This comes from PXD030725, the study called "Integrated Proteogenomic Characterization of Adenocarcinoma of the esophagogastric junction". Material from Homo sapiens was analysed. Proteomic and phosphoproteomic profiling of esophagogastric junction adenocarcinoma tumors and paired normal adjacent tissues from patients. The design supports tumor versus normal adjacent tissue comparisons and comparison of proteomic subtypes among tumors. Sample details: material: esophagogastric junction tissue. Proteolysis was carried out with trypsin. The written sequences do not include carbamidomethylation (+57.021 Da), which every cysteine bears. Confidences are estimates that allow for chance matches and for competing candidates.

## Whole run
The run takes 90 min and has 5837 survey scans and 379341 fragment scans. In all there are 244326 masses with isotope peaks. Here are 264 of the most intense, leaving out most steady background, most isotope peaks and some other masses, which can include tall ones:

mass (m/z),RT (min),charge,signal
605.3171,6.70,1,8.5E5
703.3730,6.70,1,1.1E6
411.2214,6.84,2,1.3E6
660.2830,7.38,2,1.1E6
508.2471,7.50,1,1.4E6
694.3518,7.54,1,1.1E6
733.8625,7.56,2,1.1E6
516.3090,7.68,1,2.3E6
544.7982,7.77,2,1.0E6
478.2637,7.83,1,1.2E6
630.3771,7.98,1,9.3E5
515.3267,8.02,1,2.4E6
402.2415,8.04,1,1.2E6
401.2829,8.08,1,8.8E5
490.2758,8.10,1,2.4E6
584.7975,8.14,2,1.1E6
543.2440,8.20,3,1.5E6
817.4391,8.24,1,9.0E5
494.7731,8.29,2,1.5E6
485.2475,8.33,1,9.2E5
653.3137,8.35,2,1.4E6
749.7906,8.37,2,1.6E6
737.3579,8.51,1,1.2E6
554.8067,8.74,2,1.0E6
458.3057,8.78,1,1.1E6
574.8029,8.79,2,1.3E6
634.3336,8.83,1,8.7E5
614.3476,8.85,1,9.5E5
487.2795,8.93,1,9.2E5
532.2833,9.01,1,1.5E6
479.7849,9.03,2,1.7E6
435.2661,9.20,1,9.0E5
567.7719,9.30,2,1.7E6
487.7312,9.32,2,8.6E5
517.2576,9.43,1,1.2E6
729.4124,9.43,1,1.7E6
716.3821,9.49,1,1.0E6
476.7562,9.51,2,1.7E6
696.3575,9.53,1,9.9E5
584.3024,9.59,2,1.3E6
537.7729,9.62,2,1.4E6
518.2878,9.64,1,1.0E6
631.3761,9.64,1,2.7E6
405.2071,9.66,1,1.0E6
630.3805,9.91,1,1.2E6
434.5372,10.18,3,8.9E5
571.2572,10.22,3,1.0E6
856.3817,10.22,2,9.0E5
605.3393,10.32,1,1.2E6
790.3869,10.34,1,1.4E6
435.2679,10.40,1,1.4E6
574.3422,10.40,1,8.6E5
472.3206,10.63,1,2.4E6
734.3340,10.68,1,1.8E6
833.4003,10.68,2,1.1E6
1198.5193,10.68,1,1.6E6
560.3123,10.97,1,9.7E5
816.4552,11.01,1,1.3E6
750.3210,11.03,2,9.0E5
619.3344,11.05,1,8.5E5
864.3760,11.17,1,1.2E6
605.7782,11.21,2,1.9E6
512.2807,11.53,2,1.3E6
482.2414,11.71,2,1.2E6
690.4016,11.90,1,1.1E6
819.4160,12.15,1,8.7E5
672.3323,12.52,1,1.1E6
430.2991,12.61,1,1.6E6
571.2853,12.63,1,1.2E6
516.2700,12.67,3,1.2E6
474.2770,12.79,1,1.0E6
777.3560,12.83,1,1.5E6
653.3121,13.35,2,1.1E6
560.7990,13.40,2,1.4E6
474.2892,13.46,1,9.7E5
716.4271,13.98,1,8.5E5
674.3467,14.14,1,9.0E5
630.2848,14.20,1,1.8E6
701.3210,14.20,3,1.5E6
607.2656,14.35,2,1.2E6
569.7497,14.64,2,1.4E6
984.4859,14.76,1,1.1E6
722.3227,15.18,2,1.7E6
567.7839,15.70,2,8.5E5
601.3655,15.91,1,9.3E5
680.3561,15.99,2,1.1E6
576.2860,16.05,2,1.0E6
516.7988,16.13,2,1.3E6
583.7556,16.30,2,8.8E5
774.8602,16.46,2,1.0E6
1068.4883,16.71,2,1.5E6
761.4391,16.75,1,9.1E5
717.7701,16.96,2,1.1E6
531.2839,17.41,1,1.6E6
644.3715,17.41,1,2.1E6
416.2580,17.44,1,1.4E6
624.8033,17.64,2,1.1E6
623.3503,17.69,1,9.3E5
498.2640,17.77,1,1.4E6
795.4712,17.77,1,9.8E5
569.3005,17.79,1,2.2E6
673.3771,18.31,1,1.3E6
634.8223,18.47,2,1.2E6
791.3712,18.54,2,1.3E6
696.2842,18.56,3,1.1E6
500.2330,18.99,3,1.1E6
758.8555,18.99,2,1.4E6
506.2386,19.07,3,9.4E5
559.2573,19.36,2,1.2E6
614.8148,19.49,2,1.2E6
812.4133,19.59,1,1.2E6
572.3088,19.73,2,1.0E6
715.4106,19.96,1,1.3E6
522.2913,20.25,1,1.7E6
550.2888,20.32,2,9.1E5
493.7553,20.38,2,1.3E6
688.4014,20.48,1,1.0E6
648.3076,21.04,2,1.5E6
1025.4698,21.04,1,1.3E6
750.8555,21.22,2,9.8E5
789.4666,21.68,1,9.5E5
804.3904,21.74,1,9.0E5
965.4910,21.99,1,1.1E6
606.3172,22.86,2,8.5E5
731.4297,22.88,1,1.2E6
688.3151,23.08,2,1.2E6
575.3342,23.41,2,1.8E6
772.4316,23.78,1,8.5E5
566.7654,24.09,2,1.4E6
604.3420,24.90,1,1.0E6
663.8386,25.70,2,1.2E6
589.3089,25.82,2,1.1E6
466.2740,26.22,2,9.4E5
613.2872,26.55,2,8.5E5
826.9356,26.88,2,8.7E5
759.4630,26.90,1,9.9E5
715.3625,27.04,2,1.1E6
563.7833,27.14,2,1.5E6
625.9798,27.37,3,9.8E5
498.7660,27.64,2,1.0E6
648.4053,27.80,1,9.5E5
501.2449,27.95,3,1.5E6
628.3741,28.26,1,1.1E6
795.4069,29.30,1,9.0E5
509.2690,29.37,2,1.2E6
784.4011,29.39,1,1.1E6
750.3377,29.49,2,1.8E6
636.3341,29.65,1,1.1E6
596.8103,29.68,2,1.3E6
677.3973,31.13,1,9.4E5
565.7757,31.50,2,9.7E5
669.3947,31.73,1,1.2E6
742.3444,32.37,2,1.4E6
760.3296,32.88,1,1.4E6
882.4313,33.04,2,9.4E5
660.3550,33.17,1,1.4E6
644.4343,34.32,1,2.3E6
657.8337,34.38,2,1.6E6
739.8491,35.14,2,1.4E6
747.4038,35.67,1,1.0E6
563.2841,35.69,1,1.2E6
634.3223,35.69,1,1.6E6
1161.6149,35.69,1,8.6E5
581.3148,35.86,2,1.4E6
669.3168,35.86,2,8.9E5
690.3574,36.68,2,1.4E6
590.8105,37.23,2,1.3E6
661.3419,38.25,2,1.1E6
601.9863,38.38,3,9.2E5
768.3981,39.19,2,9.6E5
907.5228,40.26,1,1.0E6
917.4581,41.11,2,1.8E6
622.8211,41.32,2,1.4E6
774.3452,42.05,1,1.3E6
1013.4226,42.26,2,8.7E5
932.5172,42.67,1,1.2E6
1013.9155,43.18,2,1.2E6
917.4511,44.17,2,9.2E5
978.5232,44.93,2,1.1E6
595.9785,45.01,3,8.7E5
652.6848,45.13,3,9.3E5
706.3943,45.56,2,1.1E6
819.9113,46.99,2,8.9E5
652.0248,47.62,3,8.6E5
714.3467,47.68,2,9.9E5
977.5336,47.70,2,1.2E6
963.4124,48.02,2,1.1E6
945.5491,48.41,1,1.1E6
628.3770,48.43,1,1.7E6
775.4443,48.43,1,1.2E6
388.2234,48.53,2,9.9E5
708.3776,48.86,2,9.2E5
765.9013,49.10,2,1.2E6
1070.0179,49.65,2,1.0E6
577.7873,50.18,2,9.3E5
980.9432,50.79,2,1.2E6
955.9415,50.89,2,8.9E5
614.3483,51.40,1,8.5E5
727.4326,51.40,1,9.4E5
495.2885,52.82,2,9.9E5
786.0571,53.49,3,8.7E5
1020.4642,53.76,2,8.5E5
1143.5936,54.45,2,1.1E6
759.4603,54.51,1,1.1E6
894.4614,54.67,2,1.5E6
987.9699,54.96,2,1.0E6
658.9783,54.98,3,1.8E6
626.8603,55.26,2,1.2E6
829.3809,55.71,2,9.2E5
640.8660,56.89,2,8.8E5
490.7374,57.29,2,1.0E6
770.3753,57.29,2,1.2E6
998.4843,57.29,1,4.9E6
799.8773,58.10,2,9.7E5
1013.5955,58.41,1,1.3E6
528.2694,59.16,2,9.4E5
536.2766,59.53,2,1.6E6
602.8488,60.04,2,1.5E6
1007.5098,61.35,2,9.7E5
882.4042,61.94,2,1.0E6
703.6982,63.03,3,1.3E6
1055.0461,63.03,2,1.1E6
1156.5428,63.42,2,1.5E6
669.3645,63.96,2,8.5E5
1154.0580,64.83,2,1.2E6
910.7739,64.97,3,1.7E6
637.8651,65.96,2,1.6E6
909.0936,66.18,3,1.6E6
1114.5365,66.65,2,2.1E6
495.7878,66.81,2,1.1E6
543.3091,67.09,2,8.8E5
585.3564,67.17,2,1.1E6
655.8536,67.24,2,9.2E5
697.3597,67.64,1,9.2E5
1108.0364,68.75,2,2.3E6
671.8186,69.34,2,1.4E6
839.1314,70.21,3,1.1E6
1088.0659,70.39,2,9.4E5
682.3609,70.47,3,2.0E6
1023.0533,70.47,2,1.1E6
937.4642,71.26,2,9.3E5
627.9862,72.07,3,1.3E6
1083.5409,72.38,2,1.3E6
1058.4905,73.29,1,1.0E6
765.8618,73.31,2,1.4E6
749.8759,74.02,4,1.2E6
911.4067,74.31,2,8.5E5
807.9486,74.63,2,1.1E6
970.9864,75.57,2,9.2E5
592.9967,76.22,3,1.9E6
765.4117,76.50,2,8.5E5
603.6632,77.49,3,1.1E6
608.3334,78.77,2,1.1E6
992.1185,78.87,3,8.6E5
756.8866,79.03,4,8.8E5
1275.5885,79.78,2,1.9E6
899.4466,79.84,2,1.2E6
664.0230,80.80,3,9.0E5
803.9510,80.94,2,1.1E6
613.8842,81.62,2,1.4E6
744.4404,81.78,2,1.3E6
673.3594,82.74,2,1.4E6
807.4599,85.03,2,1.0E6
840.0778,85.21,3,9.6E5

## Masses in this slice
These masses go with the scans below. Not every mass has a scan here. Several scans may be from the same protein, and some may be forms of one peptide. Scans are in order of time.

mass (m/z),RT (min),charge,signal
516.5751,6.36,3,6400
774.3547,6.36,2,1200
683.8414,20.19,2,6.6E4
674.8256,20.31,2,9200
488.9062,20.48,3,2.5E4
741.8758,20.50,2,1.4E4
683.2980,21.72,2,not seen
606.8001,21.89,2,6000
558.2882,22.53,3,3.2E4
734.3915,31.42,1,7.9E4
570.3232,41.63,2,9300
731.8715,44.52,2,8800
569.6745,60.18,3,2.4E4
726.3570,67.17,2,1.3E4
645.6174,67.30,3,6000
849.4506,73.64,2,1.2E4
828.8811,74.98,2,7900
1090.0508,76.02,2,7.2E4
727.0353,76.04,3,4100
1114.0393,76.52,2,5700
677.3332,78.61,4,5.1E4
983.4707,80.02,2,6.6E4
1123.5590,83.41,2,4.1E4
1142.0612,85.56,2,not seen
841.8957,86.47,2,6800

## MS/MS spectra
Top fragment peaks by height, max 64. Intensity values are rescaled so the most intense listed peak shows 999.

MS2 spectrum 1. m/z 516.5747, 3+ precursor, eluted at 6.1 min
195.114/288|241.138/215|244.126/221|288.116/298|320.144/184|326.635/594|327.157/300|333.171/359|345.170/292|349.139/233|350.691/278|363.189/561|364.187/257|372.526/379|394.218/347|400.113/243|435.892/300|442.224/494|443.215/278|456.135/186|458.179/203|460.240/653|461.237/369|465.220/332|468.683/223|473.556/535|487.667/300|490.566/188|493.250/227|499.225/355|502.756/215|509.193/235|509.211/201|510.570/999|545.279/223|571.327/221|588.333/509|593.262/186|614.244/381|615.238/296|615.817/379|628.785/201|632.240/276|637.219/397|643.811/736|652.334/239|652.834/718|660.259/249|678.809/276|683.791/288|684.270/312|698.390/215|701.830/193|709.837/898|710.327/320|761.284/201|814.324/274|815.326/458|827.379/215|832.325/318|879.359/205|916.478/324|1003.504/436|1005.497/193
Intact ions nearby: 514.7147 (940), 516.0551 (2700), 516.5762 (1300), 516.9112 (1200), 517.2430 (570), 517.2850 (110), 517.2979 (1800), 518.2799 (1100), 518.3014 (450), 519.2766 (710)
Possible identities:
1. EN(+0.98)GDKSEAQKPSEK: 0.98
Assignments: 510.570 [prec-H2O+++]; 709.837 [y13++]; 643.811 [y12-NH3++]; 460.240 [y4+]; 363.189 [y3+]; 588.333 [y5+]; 442.224 [y4-H2O+]; 1003.504 [y9+]; 614.244 [b6-H2O+]; 394.218 [y7++]; 916.478 [y8+]; 832.325 [b8+]; 288.116 [int(SEA)]; 615.238 [b6-NH3+]; 345.170 [y3-H2O+]; 443.215 [y4-NH3+]; 632.240 [b6+]; 814.324 [b8-H2O+]; 652.334 [y12++]; 493.250 [y9-H2O++]; 244.126 [int(DK)]; 698.390 [y6-H2O+]; 761.284 [b7+]; 593.262 [b11++]

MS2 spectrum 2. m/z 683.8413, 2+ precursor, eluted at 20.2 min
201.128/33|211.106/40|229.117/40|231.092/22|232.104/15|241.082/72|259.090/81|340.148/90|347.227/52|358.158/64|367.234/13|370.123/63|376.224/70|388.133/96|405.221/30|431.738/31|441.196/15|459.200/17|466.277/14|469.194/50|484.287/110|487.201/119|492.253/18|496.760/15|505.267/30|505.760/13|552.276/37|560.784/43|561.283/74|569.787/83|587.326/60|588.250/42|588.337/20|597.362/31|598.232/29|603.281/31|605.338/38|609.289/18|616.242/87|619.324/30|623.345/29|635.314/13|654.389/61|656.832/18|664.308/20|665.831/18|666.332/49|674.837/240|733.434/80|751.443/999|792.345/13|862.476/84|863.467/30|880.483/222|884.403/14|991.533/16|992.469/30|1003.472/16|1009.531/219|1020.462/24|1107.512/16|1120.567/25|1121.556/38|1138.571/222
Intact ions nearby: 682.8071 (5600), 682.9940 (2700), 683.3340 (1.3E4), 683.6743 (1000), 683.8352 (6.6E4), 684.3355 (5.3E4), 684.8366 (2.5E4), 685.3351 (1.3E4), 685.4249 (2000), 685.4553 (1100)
Possible identities:
1. EVEEEPGIHSLK: 0.99
Assignments: 751.443 [y7+]; 674.837 [prec-H2O++]; 880.483 [y8+]; 1138.571 [y10+]; 1009.531 [y9+]; 487.201 [b4+]; 484.287 [y4+]; 388.133 [int(EEE)]; 340.148 [b3-H2O+]; 616.242 [b5+]; 862.476 [y8-H2O+]; 569.787 [y10++]; 259.090 [int(EE)]; 733.434 [y7-H2O+]; 241.082 [int(EE-H2O)]; 376.224 [y7++]; 358.158 [b3+]; 370.123 [int(EEE-H2O)]; 654.389 [y6+]; 347.227 [y3+]; 469.194 [b4-H2O+]; 560.784 [y10-H2O++]; 588.250 [a5+]; 229.117 [b2+]; 211.106 [b2-H2O+]; 605.338 [int(PGIHSL)]; 1121.556 [y10-NH3+]; 431.738 [y8-H2O++]; 597.362 [y5+]; 619.324 [y11++]; 992.469 [a9+]; 405.221 [int(PGIH)]; 863.467 [y8-NH3+]; 505.267 [y9++]; 598.232 [b5-H2O+]; 1120.567 [y10-H2O+]; 1020.462 [b9+]; 492.253 [int(PGIHS)]; 496.760 [y9-NH3++]; 466.277 [y4-H2O+]

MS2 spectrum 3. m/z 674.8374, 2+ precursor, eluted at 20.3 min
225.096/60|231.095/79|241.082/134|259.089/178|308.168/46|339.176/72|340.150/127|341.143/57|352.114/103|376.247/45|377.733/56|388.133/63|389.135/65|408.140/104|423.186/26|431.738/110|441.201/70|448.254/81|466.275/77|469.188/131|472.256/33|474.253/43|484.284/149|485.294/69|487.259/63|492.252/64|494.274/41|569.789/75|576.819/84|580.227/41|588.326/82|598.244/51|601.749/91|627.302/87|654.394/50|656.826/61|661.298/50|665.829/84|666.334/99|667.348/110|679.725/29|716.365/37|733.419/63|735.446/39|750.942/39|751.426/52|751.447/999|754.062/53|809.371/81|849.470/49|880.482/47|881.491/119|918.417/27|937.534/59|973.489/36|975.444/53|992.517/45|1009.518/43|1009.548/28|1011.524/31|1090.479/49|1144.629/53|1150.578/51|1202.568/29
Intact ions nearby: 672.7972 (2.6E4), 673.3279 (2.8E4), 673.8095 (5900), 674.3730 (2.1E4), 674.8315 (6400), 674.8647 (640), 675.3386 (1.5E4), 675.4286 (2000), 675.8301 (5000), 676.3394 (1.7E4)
Compared with scan 2, this peptide measures about 18.01 Da lighter. Shared peaks include scan 2's y4+, y6+, y7+, y8+, y9+ and y10++. Shifted by that mass: that scan's b3+ to 340.150, b4+ to 469.188, b5+ to 598.244.
Possible identities:
1. (-18.01)-EVEEEPGIHSLK: 0.70
2. something unlisted: 0.30
Assignments: 751.447 [y7+]; 484.284 [y4+]; 469.188 [b4+]; 340.150 [b3+]; 431.738 [y8-H2O++]; 666.334 [prec-NH3++]; 665.829 [prec-H2O++]; 466.275 [y4-H2O+]; 569.789 [y10++]; 441.201 [a4+]; 492.252 [int(PGIHS)]; 388.133 [int(EEE)]; 225.096 [int(HS)]; 598.244 [b5+]; 654.394 [y6+]; 880.482 [y8+]; 992.517 [y9-NH3+]; 1009.518 [y9+]; 580.227 [b5-H2O+]; 1202.568 [b11+]

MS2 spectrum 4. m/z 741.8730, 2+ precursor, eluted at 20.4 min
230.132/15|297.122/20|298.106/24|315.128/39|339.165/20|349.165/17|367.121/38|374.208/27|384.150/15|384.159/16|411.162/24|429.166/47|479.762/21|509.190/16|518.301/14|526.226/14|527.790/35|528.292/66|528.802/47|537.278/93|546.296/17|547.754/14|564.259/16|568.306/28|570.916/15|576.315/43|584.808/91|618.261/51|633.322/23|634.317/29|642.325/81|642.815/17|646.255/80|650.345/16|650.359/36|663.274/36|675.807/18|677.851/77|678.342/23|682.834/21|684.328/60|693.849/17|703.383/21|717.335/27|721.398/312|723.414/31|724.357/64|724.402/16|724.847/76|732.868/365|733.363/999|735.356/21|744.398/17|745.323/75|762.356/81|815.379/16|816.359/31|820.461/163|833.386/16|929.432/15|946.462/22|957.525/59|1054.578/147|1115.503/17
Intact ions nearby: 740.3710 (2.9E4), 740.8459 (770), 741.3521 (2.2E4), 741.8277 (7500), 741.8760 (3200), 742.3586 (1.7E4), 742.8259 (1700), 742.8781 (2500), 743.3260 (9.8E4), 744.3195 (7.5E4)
Possible identities:
1. QADNPHVALYQAR: 0.99
Assignments: 733.363 [prec-NH3++]; 732.868 [prec-H2O++]; 721.398 [y6+]; 820.461 [y7+]; 1054.578 [y9+]; 537.278 [y4+]; 584.808 [y10++]; 642.325 [y11++]; 762.356 [b7+]; 646.255 [b6-NH3+]; 677.851 [y12++]; 745.323 [b7-NH3+]; 957.525 [y8+]; 429.166 [b4+]; 315.128 [b3+]; 663.274 [b6+]; 650.359 [y5+]; 527.790 [y9++]; 816.359 [b8-NH3+]; 374.208 [y3+]; 411.162 [b4-H2O+]; 298.106 [b3-NH3+]; 633.322 [y11-H2O++]; 946.462 [b9+]; 297.122 [b3-H2O+]; 815.379 [b8-H2O+]; 833.386 [b8+]; 509.190 [b5-NH3+]; 929.432 [b9-NH3+]; 526.226 [b5+]

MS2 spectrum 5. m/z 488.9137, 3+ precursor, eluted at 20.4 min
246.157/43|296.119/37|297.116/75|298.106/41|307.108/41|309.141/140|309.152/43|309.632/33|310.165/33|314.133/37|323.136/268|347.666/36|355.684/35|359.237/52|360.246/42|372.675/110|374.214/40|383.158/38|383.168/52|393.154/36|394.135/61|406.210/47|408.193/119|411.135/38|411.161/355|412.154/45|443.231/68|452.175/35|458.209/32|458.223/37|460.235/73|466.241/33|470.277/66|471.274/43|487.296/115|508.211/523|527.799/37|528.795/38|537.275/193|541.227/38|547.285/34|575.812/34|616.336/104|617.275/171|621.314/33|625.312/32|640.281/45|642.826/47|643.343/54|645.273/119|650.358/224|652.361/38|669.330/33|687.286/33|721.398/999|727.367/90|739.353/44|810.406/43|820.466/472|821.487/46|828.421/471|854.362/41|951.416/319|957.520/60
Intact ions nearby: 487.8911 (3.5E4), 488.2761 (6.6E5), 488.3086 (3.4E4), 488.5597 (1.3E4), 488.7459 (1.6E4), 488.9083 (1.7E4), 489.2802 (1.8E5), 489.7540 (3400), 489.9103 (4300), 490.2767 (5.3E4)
Against scan 4, the neutral mass is about 18.01 Da lighter. Recurring here: that scan's y3+, y4+, y5+, y6+, y7+, y8+ and y9++. Shifted by that mass: that scan's b3+ to 297.116, b4+ to 411.161, b5+ to 508.211, b6+ to 645.273.
Possible identities:
1. QAD(-18.01)NPHVALYQAR: 0.75
2. something unlisted: 0.25
Assignments: 721.398 [y6+]; 508.211 [b5+]; 820.466 [y7+]; 411.161 [b4+]; 323.136 [b6++]; 650.358 [y5+]; 537.275 [y4+]; 617.275 [a6+]; 645.273 [b6+]; 408.193 [b8++]; 372.675 [b7++]; 297.116 [b3+]; 394.135 [b4-NH3+]; 957.520 [y8+]; 383.168 [a4+]; 246.157 [y2+]; 374.214 [y3+]; 314.133 [b6-H2O++]; 527.799 [y9++]; 393.154 [b4-H2O+]

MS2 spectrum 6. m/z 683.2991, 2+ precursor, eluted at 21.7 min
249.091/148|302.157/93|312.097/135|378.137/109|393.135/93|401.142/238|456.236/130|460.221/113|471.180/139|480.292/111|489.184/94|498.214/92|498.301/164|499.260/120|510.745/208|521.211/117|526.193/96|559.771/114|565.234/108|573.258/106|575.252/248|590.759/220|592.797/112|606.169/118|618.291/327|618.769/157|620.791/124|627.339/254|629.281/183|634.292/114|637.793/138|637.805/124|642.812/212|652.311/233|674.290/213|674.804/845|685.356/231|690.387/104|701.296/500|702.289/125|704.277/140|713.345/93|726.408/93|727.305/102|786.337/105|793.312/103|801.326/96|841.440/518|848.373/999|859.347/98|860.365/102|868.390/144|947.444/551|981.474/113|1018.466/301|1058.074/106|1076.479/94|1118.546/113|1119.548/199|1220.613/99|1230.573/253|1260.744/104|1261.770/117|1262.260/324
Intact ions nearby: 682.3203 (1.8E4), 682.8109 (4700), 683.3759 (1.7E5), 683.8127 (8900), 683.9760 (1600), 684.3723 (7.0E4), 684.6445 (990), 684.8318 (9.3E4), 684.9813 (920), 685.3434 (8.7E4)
Possible identities:
1. ESMAVFEQHCK: 0.99
Assignments: 848.373 [y6+]; 947.444 [y7+]; 701.296 [y5+]; 1018.466 [y8+]; 575.252 [y9++]; 401.142 [b4-H2O+]; 674.290 [prec-H2O++]; 618.769 [y10++]; 521.211 [b9-H2O++]

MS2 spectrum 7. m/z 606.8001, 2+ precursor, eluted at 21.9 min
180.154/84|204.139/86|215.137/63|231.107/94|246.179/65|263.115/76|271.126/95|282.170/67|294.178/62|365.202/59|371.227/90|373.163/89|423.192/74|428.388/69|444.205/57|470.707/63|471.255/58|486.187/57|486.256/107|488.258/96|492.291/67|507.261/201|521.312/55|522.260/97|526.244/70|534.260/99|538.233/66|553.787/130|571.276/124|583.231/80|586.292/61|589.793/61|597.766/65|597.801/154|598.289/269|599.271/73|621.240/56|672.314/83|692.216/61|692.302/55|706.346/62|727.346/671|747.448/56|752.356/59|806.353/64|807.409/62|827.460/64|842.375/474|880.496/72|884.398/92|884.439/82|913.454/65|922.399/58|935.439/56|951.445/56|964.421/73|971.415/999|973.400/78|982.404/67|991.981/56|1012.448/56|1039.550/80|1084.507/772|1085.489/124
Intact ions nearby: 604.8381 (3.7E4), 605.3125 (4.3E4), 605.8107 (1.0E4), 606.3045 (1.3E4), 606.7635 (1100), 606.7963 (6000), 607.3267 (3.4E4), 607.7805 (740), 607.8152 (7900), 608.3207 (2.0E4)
Possible identities:
1. KLEDGYFGGAR: 0.99
Assignments: 971.415 [y9+]; 1084.507 [y10+]; 727.346 [y7+]; 842.375 [y8+]; 598.289 [prec-NH3++]; 507.261 [y5+]; 597.801 [prec-H2O++]; 486.256 [b4+]; 371.227 [b3+]; 526.244 [b5-NH3+]; 706.346 [b6+]

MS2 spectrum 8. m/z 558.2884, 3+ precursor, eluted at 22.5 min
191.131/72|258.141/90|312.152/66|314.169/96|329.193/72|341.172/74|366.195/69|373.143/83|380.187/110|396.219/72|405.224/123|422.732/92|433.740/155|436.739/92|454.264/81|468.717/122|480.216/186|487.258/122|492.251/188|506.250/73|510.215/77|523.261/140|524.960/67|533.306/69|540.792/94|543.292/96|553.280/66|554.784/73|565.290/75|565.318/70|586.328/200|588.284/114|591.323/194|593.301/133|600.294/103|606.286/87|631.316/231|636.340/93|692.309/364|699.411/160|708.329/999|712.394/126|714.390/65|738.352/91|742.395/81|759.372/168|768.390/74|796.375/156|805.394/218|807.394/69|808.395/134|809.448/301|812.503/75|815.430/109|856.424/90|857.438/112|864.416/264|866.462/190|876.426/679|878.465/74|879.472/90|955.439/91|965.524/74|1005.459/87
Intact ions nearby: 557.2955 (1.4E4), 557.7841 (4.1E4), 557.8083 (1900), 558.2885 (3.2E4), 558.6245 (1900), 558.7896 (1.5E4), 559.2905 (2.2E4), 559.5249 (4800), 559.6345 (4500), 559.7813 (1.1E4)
Possible identities:
1. HVQDIDVGPTHVVEK: 0.99
Assignments: 708.329 [b6+]; 809.448 [y7+]; 864.416 [b8+]; 866.462 [y8+]; 480.216 [b4+]; 433.740 [y8++]; 593.301 [b5+]; 712.394 [y6+]; 405.224 [y7++]; 600.294 [b11++]; 540.792 [y10++]; 258.141 [y2-H2O+]; 965.524 [y9+]; 768.390 [y14++]; 396.219 [y7-H2O++]; 807.394 [b7+]

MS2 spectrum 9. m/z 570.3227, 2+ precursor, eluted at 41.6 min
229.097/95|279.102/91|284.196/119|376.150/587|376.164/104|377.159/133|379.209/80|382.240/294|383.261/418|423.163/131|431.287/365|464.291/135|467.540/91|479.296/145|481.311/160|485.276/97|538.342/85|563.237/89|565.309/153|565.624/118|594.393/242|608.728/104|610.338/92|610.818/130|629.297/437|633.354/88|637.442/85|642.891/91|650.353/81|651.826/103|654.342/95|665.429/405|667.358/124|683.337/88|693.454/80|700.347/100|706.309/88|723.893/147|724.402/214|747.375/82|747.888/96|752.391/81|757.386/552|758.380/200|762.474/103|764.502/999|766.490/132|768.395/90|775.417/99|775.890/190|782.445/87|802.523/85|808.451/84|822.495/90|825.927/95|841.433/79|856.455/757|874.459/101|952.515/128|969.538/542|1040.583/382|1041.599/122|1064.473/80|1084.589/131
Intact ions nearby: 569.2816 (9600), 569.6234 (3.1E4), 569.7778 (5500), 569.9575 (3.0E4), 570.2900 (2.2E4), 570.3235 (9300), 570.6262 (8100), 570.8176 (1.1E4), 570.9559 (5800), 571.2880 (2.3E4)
Possible identities:
1. VAIVKPGVPME: 0.99
Assignments: 764.502 [b8+]; 856.455 [y8+]; 376.150 [y3+]; 757.386 [y7+]; 969.538 [y9+]; 629.297 [y6+]; 383.261 [b4+]; 665.429 [b7+]; 1040.583 [y10+]; 431.287 [b9++]; 952.515 [y9-NH3+]; 284.196 [b3+]; 485.276 [y9++]; 279.102 [y2+]

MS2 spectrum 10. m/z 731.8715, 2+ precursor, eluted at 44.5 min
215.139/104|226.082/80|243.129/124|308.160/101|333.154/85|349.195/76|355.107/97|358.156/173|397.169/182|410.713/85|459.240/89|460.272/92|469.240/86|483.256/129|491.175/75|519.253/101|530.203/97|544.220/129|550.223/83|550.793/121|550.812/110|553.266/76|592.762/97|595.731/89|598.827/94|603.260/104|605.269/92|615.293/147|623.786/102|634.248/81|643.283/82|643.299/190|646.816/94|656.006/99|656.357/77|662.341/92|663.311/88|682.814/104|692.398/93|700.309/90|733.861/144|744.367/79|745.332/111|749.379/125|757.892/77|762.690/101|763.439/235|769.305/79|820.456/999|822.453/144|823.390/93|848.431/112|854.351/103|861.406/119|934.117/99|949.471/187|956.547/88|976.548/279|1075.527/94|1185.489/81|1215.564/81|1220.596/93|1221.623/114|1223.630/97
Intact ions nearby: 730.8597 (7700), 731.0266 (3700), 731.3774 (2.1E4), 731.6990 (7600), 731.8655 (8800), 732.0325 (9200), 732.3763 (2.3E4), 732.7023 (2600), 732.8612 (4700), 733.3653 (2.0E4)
Possible identities:
1. LEDEGVGATTVMLK: 0.99
Assignments: 820.456 [y8+]; 976.548 [y10+]; 763.439 [y7+]; 643.299 [b6+]; 358.156 [b3+]; 615.293 [a6+]; 544.220 [b5+]; 243.129 [b2+]; 215.139 [a2+]; 692.398 [y6+]; 1220.596 [y12+]; 460.272 [y9++]; 700.309 [b7+]

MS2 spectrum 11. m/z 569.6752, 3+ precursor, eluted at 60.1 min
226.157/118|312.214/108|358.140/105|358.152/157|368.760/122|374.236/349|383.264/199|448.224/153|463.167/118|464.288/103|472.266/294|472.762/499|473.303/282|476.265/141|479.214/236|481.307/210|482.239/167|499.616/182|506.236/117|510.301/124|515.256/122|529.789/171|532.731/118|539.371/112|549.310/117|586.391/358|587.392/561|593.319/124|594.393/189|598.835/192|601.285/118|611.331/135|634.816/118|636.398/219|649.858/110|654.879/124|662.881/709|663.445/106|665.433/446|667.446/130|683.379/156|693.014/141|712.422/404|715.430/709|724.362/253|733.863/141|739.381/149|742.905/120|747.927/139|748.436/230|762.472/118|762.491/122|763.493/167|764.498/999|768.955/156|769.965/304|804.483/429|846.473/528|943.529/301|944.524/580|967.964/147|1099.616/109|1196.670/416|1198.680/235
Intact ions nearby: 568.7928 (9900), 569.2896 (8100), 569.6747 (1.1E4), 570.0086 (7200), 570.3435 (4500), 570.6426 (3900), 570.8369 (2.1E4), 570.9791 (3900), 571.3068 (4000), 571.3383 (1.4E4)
Against scan 9, the neutral mass is about 567.37 Da heavier. Recurring here: scan 9's b4+, b7+ and b8+. Moved by the same mass, divided by the ion's charge: scan 9's y2+ to 846.473 (y7+ here), y3+ to 943.529 (y8+ here), y6+ to 1196.670 (y11+ here), y9++ to 768.955 (y14++ here).
Possible identities:
1. VAIVKPGVPMEIVLNK: 0.99
Assignments: 764.498 [b8+]; 662.881 [y12++]; 715.430 [y6+]; 846.473 [y7+]; 665.433 [b7+]; 804.483 [y15++]; 1196.670 [y11+]; 712.422 [y13++]; 586.391 [y5+]; 374.236 [y3+]; 943.529 [y8+]; 472.266 [y8++]; 473.303 [y4+]; 383.264 [b4+]; 598.835 [y11++]; 482.239 [int(PGVPM)]; 683.379 [int(PMEIVL)]; 768.955 [y14++]; 1099.616 [y10+]; 358.140 [int(PME)]

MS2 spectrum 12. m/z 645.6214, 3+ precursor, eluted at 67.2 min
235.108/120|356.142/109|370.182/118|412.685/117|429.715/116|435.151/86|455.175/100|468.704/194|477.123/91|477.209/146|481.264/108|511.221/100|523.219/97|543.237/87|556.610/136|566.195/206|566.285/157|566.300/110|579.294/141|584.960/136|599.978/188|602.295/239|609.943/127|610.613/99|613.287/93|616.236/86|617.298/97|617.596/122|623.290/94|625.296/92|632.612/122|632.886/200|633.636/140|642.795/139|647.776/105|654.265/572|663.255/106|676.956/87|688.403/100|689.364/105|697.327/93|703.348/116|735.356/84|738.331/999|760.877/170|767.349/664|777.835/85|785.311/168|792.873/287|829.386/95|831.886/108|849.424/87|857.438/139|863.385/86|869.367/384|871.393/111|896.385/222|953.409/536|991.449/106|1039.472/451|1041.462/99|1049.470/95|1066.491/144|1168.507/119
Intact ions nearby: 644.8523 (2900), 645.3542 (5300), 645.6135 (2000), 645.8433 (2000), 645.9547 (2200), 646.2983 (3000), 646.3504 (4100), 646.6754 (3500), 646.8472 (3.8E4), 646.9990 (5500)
Possible identities:
1. ADHMAQIEGLMDDVDFK: 0.90
Assignments: 738.331 [y6+]; 767.349 [b7+]; 654.265 [b6+]; 953.409 [b9+]; 1039.472 [y9+]; 869.367 [y7+]; 896.385 [b8+]; 477.209 [b9++]; 1066.491 [b10+]; 1168.507 [y10+]; 647.776 [b12-H2O++]; 455.175 [b4+]; 1049.470 [b10-NH3+]

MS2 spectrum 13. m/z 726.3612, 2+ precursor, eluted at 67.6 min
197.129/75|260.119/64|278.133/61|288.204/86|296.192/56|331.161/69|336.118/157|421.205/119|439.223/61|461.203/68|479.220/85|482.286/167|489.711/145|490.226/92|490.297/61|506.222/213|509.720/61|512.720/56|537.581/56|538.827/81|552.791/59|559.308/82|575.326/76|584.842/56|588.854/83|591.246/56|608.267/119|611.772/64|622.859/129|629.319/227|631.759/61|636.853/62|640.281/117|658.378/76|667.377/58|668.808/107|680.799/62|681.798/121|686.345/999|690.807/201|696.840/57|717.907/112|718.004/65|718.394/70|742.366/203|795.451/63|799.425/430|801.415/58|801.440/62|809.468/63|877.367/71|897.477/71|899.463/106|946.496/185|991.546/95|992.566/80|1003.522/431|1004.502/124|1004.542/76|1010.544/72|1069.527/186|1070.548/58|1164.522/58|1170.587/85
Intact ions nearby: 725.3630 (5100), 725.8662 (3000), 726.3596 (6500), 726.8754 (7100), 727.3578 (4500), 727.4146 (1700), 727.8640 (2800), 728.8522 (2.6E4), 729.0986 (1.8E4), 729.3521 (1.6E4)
Possible identities:
1. YGDLGFLGPEDLR: 0.99
Assignments: 686.345 [y6+]; 1003.522 [y9+]; 799.425 [y7+]; 629.319 [y5+]; 506.222 [b5+]; 946.496 [y8+]; 336.118 [b3+]; 288.204 [y2+]; 1164.522 [b11+]

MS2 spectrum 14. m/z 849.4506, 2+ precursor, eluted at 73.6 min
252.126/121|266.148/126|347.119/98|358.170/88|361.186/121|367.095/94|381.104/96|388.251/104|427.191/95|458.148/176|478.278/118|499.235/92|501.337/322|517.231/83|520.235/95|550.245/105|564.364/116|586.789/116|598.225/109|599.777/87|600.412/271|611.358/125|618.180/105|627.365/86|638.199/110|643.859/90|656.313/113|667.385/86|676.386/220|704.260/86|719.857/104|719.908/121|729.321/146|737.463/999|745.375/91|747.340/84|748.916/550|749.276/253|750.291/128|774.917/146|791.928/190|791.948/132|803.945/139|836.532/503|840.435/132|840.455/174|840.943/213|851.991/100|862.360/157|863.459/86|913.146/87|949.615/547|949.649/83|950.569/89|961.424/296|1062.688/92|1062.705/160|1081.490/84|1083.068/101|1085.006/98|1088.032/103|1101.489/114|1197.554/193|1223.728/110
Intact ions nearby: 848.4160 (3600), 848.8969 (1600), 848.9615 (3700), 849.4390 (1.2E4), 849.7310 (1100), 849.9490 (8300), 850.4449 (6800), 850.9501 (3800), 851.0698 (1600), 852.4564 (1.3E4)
Possible identities:
1. DSGSECLLVHVLQLK: 0.99
Assignments: 737.463 [y6+]; 949.615 [y8+]; 836.532 [y7+]; 501.337 [y4+]; 961.424 [b9+]; 600.412 [y5+]; 749.276 [b7+]; 676.386 [y11++]; 840.943 [prec-NH3++]; 1197.554 [b11+]; 791.928 [y14++]; 458.148 [b5-H2O+]; 1062.705 [y9+]; 862.360 [b8+]; 840.435 [prec-H2O++]; 719.908 [y12++]; 478.278 [int(HVLQ)]; 618.180 [b6-H2O+]; 388.251 [y3+]; 719.857 [b13++]; 347.119 [b4+]; 667.385 [y11-H2O++]

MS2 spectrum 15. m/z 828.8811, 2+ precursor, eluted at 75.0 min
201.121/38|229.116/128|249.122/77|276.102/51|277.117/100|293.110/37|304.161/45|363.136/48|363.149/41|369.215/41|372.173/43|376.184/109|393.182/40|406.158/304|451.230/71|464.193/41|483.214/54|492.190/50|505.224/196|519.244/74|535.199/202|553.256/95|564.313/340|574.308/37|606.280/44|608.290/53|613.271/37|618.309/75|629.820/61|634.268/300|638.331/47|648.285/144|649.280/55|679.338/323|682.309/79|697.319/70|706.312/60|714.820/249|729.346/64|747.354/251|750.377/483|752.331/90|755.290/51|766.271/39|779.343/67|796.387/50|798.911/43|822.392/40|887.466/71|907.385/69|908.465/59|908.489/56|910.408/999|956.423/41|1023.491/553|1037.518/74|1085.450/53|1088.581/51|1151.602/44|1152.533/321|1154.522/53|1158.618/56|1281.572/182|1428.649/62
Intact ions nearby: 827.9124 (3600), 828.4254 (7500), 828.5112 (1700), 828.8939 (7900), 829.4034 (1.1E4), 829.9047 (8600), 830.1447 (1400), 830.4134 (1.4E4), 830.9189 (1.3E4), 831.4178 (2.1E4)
Possible identities:
1. VEFEELCADLFER: 0.99
Assignments: 910.408 [y7+]; 1023.491 [y8+]; 750.377 [y6+]; 564.313 [y4+]; 679.338 [y5+]; 1152.533 [y9+]; 406.158 [int(EFE)]; 634.268 [b5+]; 747.354 [b6+]; 714.820 [y11++]; 535.199 [int(EFEE)]; 505.224 [b4+]; 1281.572 [y10+]; 229.116 [b2+]; 376.184 [b3+]; 277.117 [int(EF)]; 249.122 [int(EF-CO)]; 519.244 [int(FEEL)]; 451.230 [y3+]; 907.385 [b7+]; 779.343 [y12++]; 729.346 [b6-H2O+]; 1428.649 [y11+]; 706.312 [y11-NH3++]; 304.161 [y2+]; 606.280 [a5+]; 372.173 [int(EEL)]; 201.121 [a2+]

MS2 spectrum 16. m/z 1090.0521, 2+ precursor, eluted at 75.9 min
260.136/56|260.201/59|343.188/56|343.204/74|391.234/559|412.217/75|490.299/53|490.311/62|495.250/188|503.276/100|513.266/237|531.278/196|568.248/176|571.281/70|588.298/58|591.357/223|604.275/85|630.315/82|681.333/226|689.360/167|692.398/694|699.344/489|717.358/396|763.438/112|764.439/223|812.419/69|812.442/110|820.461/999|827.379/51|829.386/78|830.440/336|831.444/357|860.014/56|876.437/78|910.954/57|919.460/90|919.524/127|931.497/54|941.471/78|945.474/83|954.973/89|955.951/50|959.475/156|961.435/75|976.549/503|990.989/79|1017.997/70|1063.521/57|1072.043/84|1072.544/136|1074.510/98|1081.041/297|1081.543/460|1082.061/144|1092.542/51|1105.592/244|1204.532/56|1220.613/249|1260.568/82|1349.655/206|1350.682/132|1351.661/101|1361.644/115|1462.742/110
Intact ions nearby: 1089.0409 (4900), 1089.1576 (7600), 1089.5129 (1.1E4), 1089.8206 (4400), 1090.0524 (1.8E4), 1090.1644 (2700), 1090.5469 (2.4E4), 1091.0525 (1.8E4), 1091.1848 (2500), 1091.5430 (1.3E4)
Relative to scan 10, the neutral mass is about 716.36 Da heavier. The peaks in common include that scan's y6+, y7+, y8+, y10+ and y12+. Shifted by that mass: that scan's b2+ to 959.475 (b9+ here), b3+ to 1074.510 (b10+ here), b5+ to 1260.568 (b12+ here).
Possible identities:
1. LSAASTWLEDEGVGATTVMLK: 0.99
Assignments: 820.461 [y8+]; 692.398 [y6+]; 391.234 [y3+]; 976.549 [y10+]; 699.344 [b7-H2O+]; 1081.543 [prec-NH3++]; 717.358 [b7+]; 831.444 [b8+ isotope]; 830.440 [b8+]; 1081.041 [prec-H2O++]; 1220.613 [y12+]; 1105.592 [y11+]; 513.266 [b6-H2O+]; 591.357 [y5+]; 1349.655 [y13+]; 531.278 [b6+]; 689.360 [a7+]; 959.475 [b9+]; 919.524 [y9+]; 763.438 [y7+]; 1462.742 [y14+]; 1074.510 [b10+]; 945.474 [y18-H2O++]; 1260.568 [b12+]; 941.471 [b9-H2O+]; 412.217 [b5-H2O+]; 343.204 [b4+]; 812.419 [b8-H2O+]; 490.311 [y4+]; 260.201 [y2+]

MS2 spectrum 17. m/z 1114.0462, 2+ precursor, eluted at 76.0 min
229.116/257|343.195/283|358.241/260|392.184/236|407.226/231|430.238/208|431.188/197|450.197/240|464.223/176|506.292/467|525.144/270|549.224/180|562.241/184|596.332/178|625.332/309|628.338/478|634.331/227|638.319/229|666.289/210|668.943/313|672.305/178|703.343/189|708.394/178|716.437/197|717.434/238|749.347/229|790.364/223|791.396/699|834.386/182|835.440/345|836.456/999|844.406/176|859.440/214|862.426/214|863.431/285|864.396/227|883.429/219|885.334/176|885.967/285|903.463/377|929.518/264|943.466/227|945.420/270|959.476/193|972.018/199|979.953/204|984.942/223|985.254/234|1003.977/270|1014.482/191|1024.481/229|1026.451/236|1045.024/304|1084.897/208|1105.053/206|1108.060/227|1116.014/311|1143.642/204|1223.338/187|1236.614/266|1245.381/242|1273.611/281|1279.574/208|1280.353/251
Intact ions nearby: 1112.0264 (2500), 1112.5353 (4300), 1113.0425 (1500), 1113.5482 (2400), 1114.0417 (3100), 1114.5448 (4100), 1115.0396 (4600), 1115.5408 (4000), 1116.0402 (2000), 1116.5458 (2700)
Possible identities:
1. LSAASTW(+31.99)LEDEGVGATTVM(+15.99)LK: 0.40
2. something unlisted: 0.60
Assignments: 836.456 [y8+]; 506.292 [y4+]; 343.195 [b4+]; 1236.614 [y12+]; 407.226 [y3+]; 749.347 [b7+]; 862.426 [b8+]; 1105.053 [prec-H2O++]; 708.394 [y6+]; 844.406 [b8-H2O+]

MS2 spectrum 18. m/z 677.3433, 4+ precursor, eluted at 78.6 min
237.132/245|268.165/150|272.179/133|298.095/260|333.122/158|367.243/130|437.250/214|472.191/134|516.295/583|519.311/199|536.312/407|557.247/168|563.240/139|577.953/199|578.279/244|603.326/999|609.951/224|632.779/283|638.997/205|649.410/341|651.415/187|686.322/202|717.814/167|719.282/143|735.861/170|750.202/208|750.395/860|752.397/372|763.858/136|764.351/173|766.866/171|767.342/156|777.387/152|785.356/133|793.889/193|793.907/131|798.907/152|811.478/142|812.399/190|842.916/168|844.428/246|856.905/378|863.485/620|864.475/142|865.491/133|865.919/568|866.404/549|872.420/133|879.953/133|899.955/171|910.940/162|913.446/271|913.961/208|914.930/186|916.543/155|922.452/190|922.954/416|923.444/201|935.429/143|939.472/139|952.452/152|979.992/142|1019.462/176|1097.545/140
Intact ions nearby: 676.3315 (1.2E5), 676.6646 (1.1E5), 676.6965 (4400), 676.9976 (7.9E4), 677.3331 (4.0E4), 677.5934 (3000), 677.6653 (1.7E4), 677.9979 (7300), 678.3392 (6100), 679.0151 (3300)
Possible identities:
1. SVIHVLPDEVEHCQSILFSMLPR: 0.90
Assignments: 603.326 [y5+]; 750.395 [y6+]; 863.485 [y7+]; 516.295 [y4+]; 865.919 [b15++]; 922.954 [b16++ isotope]; 536.312 [b5+]; 856.905 [b15-H2O++]; 649.410 [b6+]; 913.446 [b16-H2O++]; 298.095 [int(HC)]; 237.132 [int(HV)]; 437.250 [b4+]; 923.444 [y15++]; 812.399 [b21+++]; 922.452 [b16++]; 914.930 [y15-NH3++]; 735.861 [y12-H2O++]; 367.243 [y3-H2O+]

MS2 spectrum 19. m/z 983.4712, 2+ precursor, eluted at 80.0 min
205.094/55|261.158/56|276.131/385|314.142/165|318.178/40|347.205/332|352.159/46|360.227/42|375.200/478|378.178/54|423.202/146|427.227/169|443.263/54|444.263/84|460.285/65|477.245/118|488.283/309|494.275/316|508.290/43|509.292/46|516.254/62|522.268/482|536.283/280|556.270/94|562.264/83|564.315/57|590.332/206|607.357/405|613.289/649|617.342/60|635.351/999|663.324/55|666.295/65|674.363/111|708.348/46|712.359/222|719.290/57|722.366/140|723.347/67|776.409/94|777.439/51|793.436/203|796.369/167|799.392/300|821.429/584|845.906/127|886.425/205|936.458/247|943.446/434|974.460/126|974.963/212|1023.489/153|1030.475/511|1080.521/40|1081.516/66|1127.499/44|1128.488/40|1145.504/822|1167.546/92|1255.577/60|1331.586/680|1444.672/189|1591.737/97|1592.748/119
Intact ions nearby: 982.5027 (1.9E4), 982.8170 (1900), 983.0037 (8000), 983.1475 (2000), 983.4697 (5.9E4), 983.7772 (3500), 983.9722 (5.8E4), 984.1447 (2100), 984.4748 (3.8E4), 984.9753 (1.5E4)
Possible identities:
1. LMDVPNCIWSGGFEVNK: 0.90
Assignments: 943.446 [b8+]; 974.963 [prec-NH3++]; 1023.489 [y9+]; 974.460 [prec-H2O++]; 1255.577 [b11-H2O+]; 261.158 [y2+]; 360.227 [y3+]

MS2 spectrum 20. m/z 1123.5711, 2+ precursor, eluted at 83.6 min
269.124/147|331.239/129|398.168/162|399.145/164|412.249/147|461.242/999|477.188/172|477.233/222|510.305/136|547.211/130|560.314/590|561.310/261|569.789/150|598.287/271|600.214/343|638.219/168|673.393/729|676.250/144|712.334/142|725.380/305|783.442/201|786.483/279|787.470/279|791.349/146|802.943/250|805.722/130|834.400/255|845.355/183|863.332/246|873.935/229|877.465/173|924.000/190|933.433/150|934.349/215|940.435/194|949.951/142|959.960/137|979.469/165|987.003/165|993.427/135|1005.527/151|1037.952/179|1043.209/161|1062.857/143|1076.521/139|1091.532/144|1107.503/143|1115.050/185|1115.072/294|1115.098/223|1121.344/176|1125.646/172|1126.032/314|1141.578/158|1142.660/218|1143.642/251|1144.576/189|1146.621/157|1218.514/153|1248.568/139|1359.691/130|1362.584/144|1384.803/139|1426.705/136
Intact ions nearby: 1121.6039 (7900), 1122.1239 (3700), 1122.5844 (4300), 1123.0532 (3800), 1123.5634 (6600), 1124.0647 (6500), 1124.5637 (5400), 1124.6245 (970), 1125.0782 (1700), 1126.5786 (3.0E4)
Possible identities:
1. QSAEMSLDEIEQVILVGGATR: 0.80
2. something unlisted: 0.20
Assignments: 461.242 [y5+]; 673.393 [y7+]; 560.314 [y6+]; 786.483 [y8+]; 1142.660 [y11+]; 1115.050 [prec-NH3++]; 1125.646 [y11-NH3+]; 399.145 [b4-NH3+]; 398.168 [b4-H2O+]; 269.124 [b3-H2O+]; 1384.803 [y13+]; 547.211 [b5+]

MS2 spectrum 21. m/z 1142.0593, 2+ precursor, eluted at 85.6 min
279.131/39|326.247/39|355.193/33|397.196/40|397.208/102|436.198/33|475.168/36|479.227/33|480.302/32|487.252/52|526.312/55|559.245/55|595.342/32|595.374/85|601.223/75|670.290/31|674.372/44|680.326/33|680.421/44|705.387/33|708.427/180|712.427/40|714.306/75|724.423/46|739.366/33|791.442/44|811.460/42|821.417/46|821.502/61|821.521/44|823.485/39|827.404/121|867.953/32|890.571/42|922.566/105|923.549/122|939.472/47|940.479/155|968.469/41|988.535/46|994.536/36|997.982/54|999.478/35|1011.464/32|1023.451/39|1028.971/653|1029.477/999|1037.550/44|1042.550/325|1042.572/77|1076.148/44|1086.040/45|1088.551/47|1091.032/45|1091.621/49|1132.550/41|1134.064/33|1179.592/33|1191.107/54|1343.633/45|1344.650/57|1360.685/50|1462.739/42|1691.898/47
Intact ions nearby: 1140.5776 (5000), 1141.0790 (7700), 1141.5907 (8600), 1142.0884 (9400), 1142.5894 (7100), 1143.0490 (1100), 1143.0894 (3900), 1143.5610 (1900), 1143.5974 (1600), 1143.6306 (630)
Possible identities:
1. LIPEMDQIFTEVEM(+15.99)TTLEK: 0.60
2. something unlisted: 0.40
Assignments: 1029.477 [y17++ isotope]; 1028.971 [y17++]; 940.479 [b8+]; 827.404 [b7+]; 1343.633 [y11+]; 674.372 [y6-CH4SO+]
Further peaks fit a co-eluting peptide: VVPLADIITPNQFEAELLSGR (2+), giving 595.342 [b6+]; 708.427 [b7+]; 922.566 [b9+]; 1360.685 [y12+]

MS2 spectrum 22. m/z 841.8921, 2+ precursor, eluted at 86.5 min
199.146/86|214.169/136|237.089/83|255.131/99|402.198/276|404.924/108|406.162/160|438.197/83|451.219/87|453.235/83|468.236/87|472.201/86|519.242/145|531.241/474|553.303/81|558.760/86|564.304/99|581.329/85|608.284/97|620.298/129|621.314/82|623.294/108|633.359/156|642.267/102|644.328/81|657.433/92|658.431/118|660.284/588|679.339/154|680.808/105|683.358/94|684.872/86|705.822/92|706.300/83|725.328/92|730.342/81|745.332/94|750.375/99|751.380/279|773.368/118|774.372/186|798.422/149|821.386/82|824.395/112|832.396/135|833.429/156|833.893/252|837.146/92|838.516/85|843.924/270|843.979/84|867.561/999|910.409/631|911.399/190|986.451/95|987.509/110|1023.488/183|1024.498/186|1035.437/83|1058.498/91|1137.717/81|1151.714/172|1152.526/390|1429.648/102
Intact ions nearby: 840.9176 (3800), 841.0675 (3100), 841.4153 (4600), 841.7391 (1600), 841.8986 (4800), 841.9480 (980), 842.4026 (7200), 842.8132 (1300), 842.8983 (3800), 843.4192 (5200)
Relative to scan 15, this peptide measures about 26.02 Da heavier. Recurring here: scan 15's y4+, y5+, y6+, y7+, y8+ and y9+. Moved by the same mass: that scan's b2+ to 255.131, b3+ to 402.198, b4+ to 531.241, b5+ to 660.284, b6+ to 773.368.
Possible identities:
1. (+26.02)-VEFEELCADLFER: 0.90
Assignments: 910.409 [y7+]; 660.284 [b5+]; 531.241 [b4+]; 1152.526 [y9+]; 402.198 [b3+]; 1024.498 [y8+ isotope]; 1023.488 [y8+]; 406.162 [int(EFE)]; 679.339 [y5+]; 519.242 [int(FEEL)]; 773.368 [b6+]; 642.267 [b5-H2O+]; 564.304 [y4+]; 255.131 [b2+]; 750.375 [y6+]; 705.822 [y11-H2O++]; 706.300 [y11-NH3++]

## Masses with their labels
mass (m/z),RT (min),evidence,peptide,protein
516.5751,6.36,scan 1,EN(+0.98)GDKSEAQKPSEK,HYOU1
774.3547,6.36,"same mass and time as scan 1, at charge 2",EN(+0.98)GDKSEAQKPSEK,HYOU1
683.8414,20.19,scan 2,EVEEEPGIHSLK,HYOU1
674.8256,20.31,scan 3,(-18.01)-EVEEEPGIHSLK (uncertain),"HYOU1, if the peptide is right"
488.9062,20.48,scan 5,QAD(-18.01)NPHVALYQAR (uncertain),"HYOU1, if the peptide is right"
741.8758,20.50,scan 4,QADNPHVALYQAR,HYOU1
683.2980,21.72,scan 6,ESMAVFEQHCK,MAP3K7
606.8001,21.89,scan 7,KLEDGYFGGAR,PHKA2
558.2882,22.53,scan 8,HVQDIDVGPTHVVEK,VPS13D
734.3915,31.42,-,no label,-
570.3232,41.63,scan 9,VAIVKPGVPME,HYOU1
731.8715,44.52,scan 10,LEDEGVGATTVMLK,HYOU1
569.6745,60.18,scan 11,VAIVKPGVPMEIVLNK,HYOU1
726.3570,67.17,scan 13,YGDLGFLGPEDLR,HYOU1
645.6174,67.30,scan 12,ADHMAQIEGLMDDVDFK,HYOU1
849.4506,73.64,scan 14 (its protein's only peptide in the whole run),DSGSECLLVHVLQLK,WWC3 (rests on one peptide)
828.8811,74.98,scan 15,VEFEELCADLFER,HYOU1
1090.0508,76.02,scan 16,LSAASTWLEDEGVGATTVMLK,HYOU1
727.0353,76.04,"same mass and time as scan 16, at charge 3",LSAASTWLEDEGVGATTVMLK,HYOU1
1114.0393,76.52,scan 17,LSAASTW(+31.99)LEDEGVGATTVM(+15.99)LK (only a guess),"HYOU1, if the peptide is right"
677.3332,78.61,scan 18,SVIHVLPDEVEHCQSILFSMLPR,PHKA2
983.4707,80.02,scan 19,LMDVPNCIWSGGFEVNK,VPS13D
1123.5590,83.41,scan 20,QSAEMSLDEIEQVILVGGATR (uncertain),"HYOU1, if the peptide is right"
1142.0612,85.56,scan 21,LIPEMDQIFTEVEM(+15.99)TTLEK (uncertain),"HYOU1, if the peptide is right"
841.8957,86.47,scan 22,(+26.02)-VEFEELCADLFER,HYOU1

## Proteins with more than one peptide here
- Scans 1, 2, 4, 9, 10, 11, 12, 13, 15, 16 and 22: 10 peptides of Hypoxia up-regulated protein 1 (HYOU1, Q9Y4L1). These scans cover residues 47-62, 107-119, 324-340, 346-358, 452-463, 497-509, 656-669 and 775-795 of its 999 residues. Scans 3, 5, 17, 20 and 21 may belong here too.
- Scans 7 and 18: 2 peptides of Phosphorylase b kinase regulatory subunit alpha, liver isoform (PHKA2, P46019). These scans cover residues 226-248 and 588-598 of its 1235 residues.
- Scans 8 and 19: 2 peptides of Intermembrane lipid transfer protein VPS13D (VPS13D, Q5THJ4). These scans cover residues 837-851 and 3458-3474 of its 4388 residues.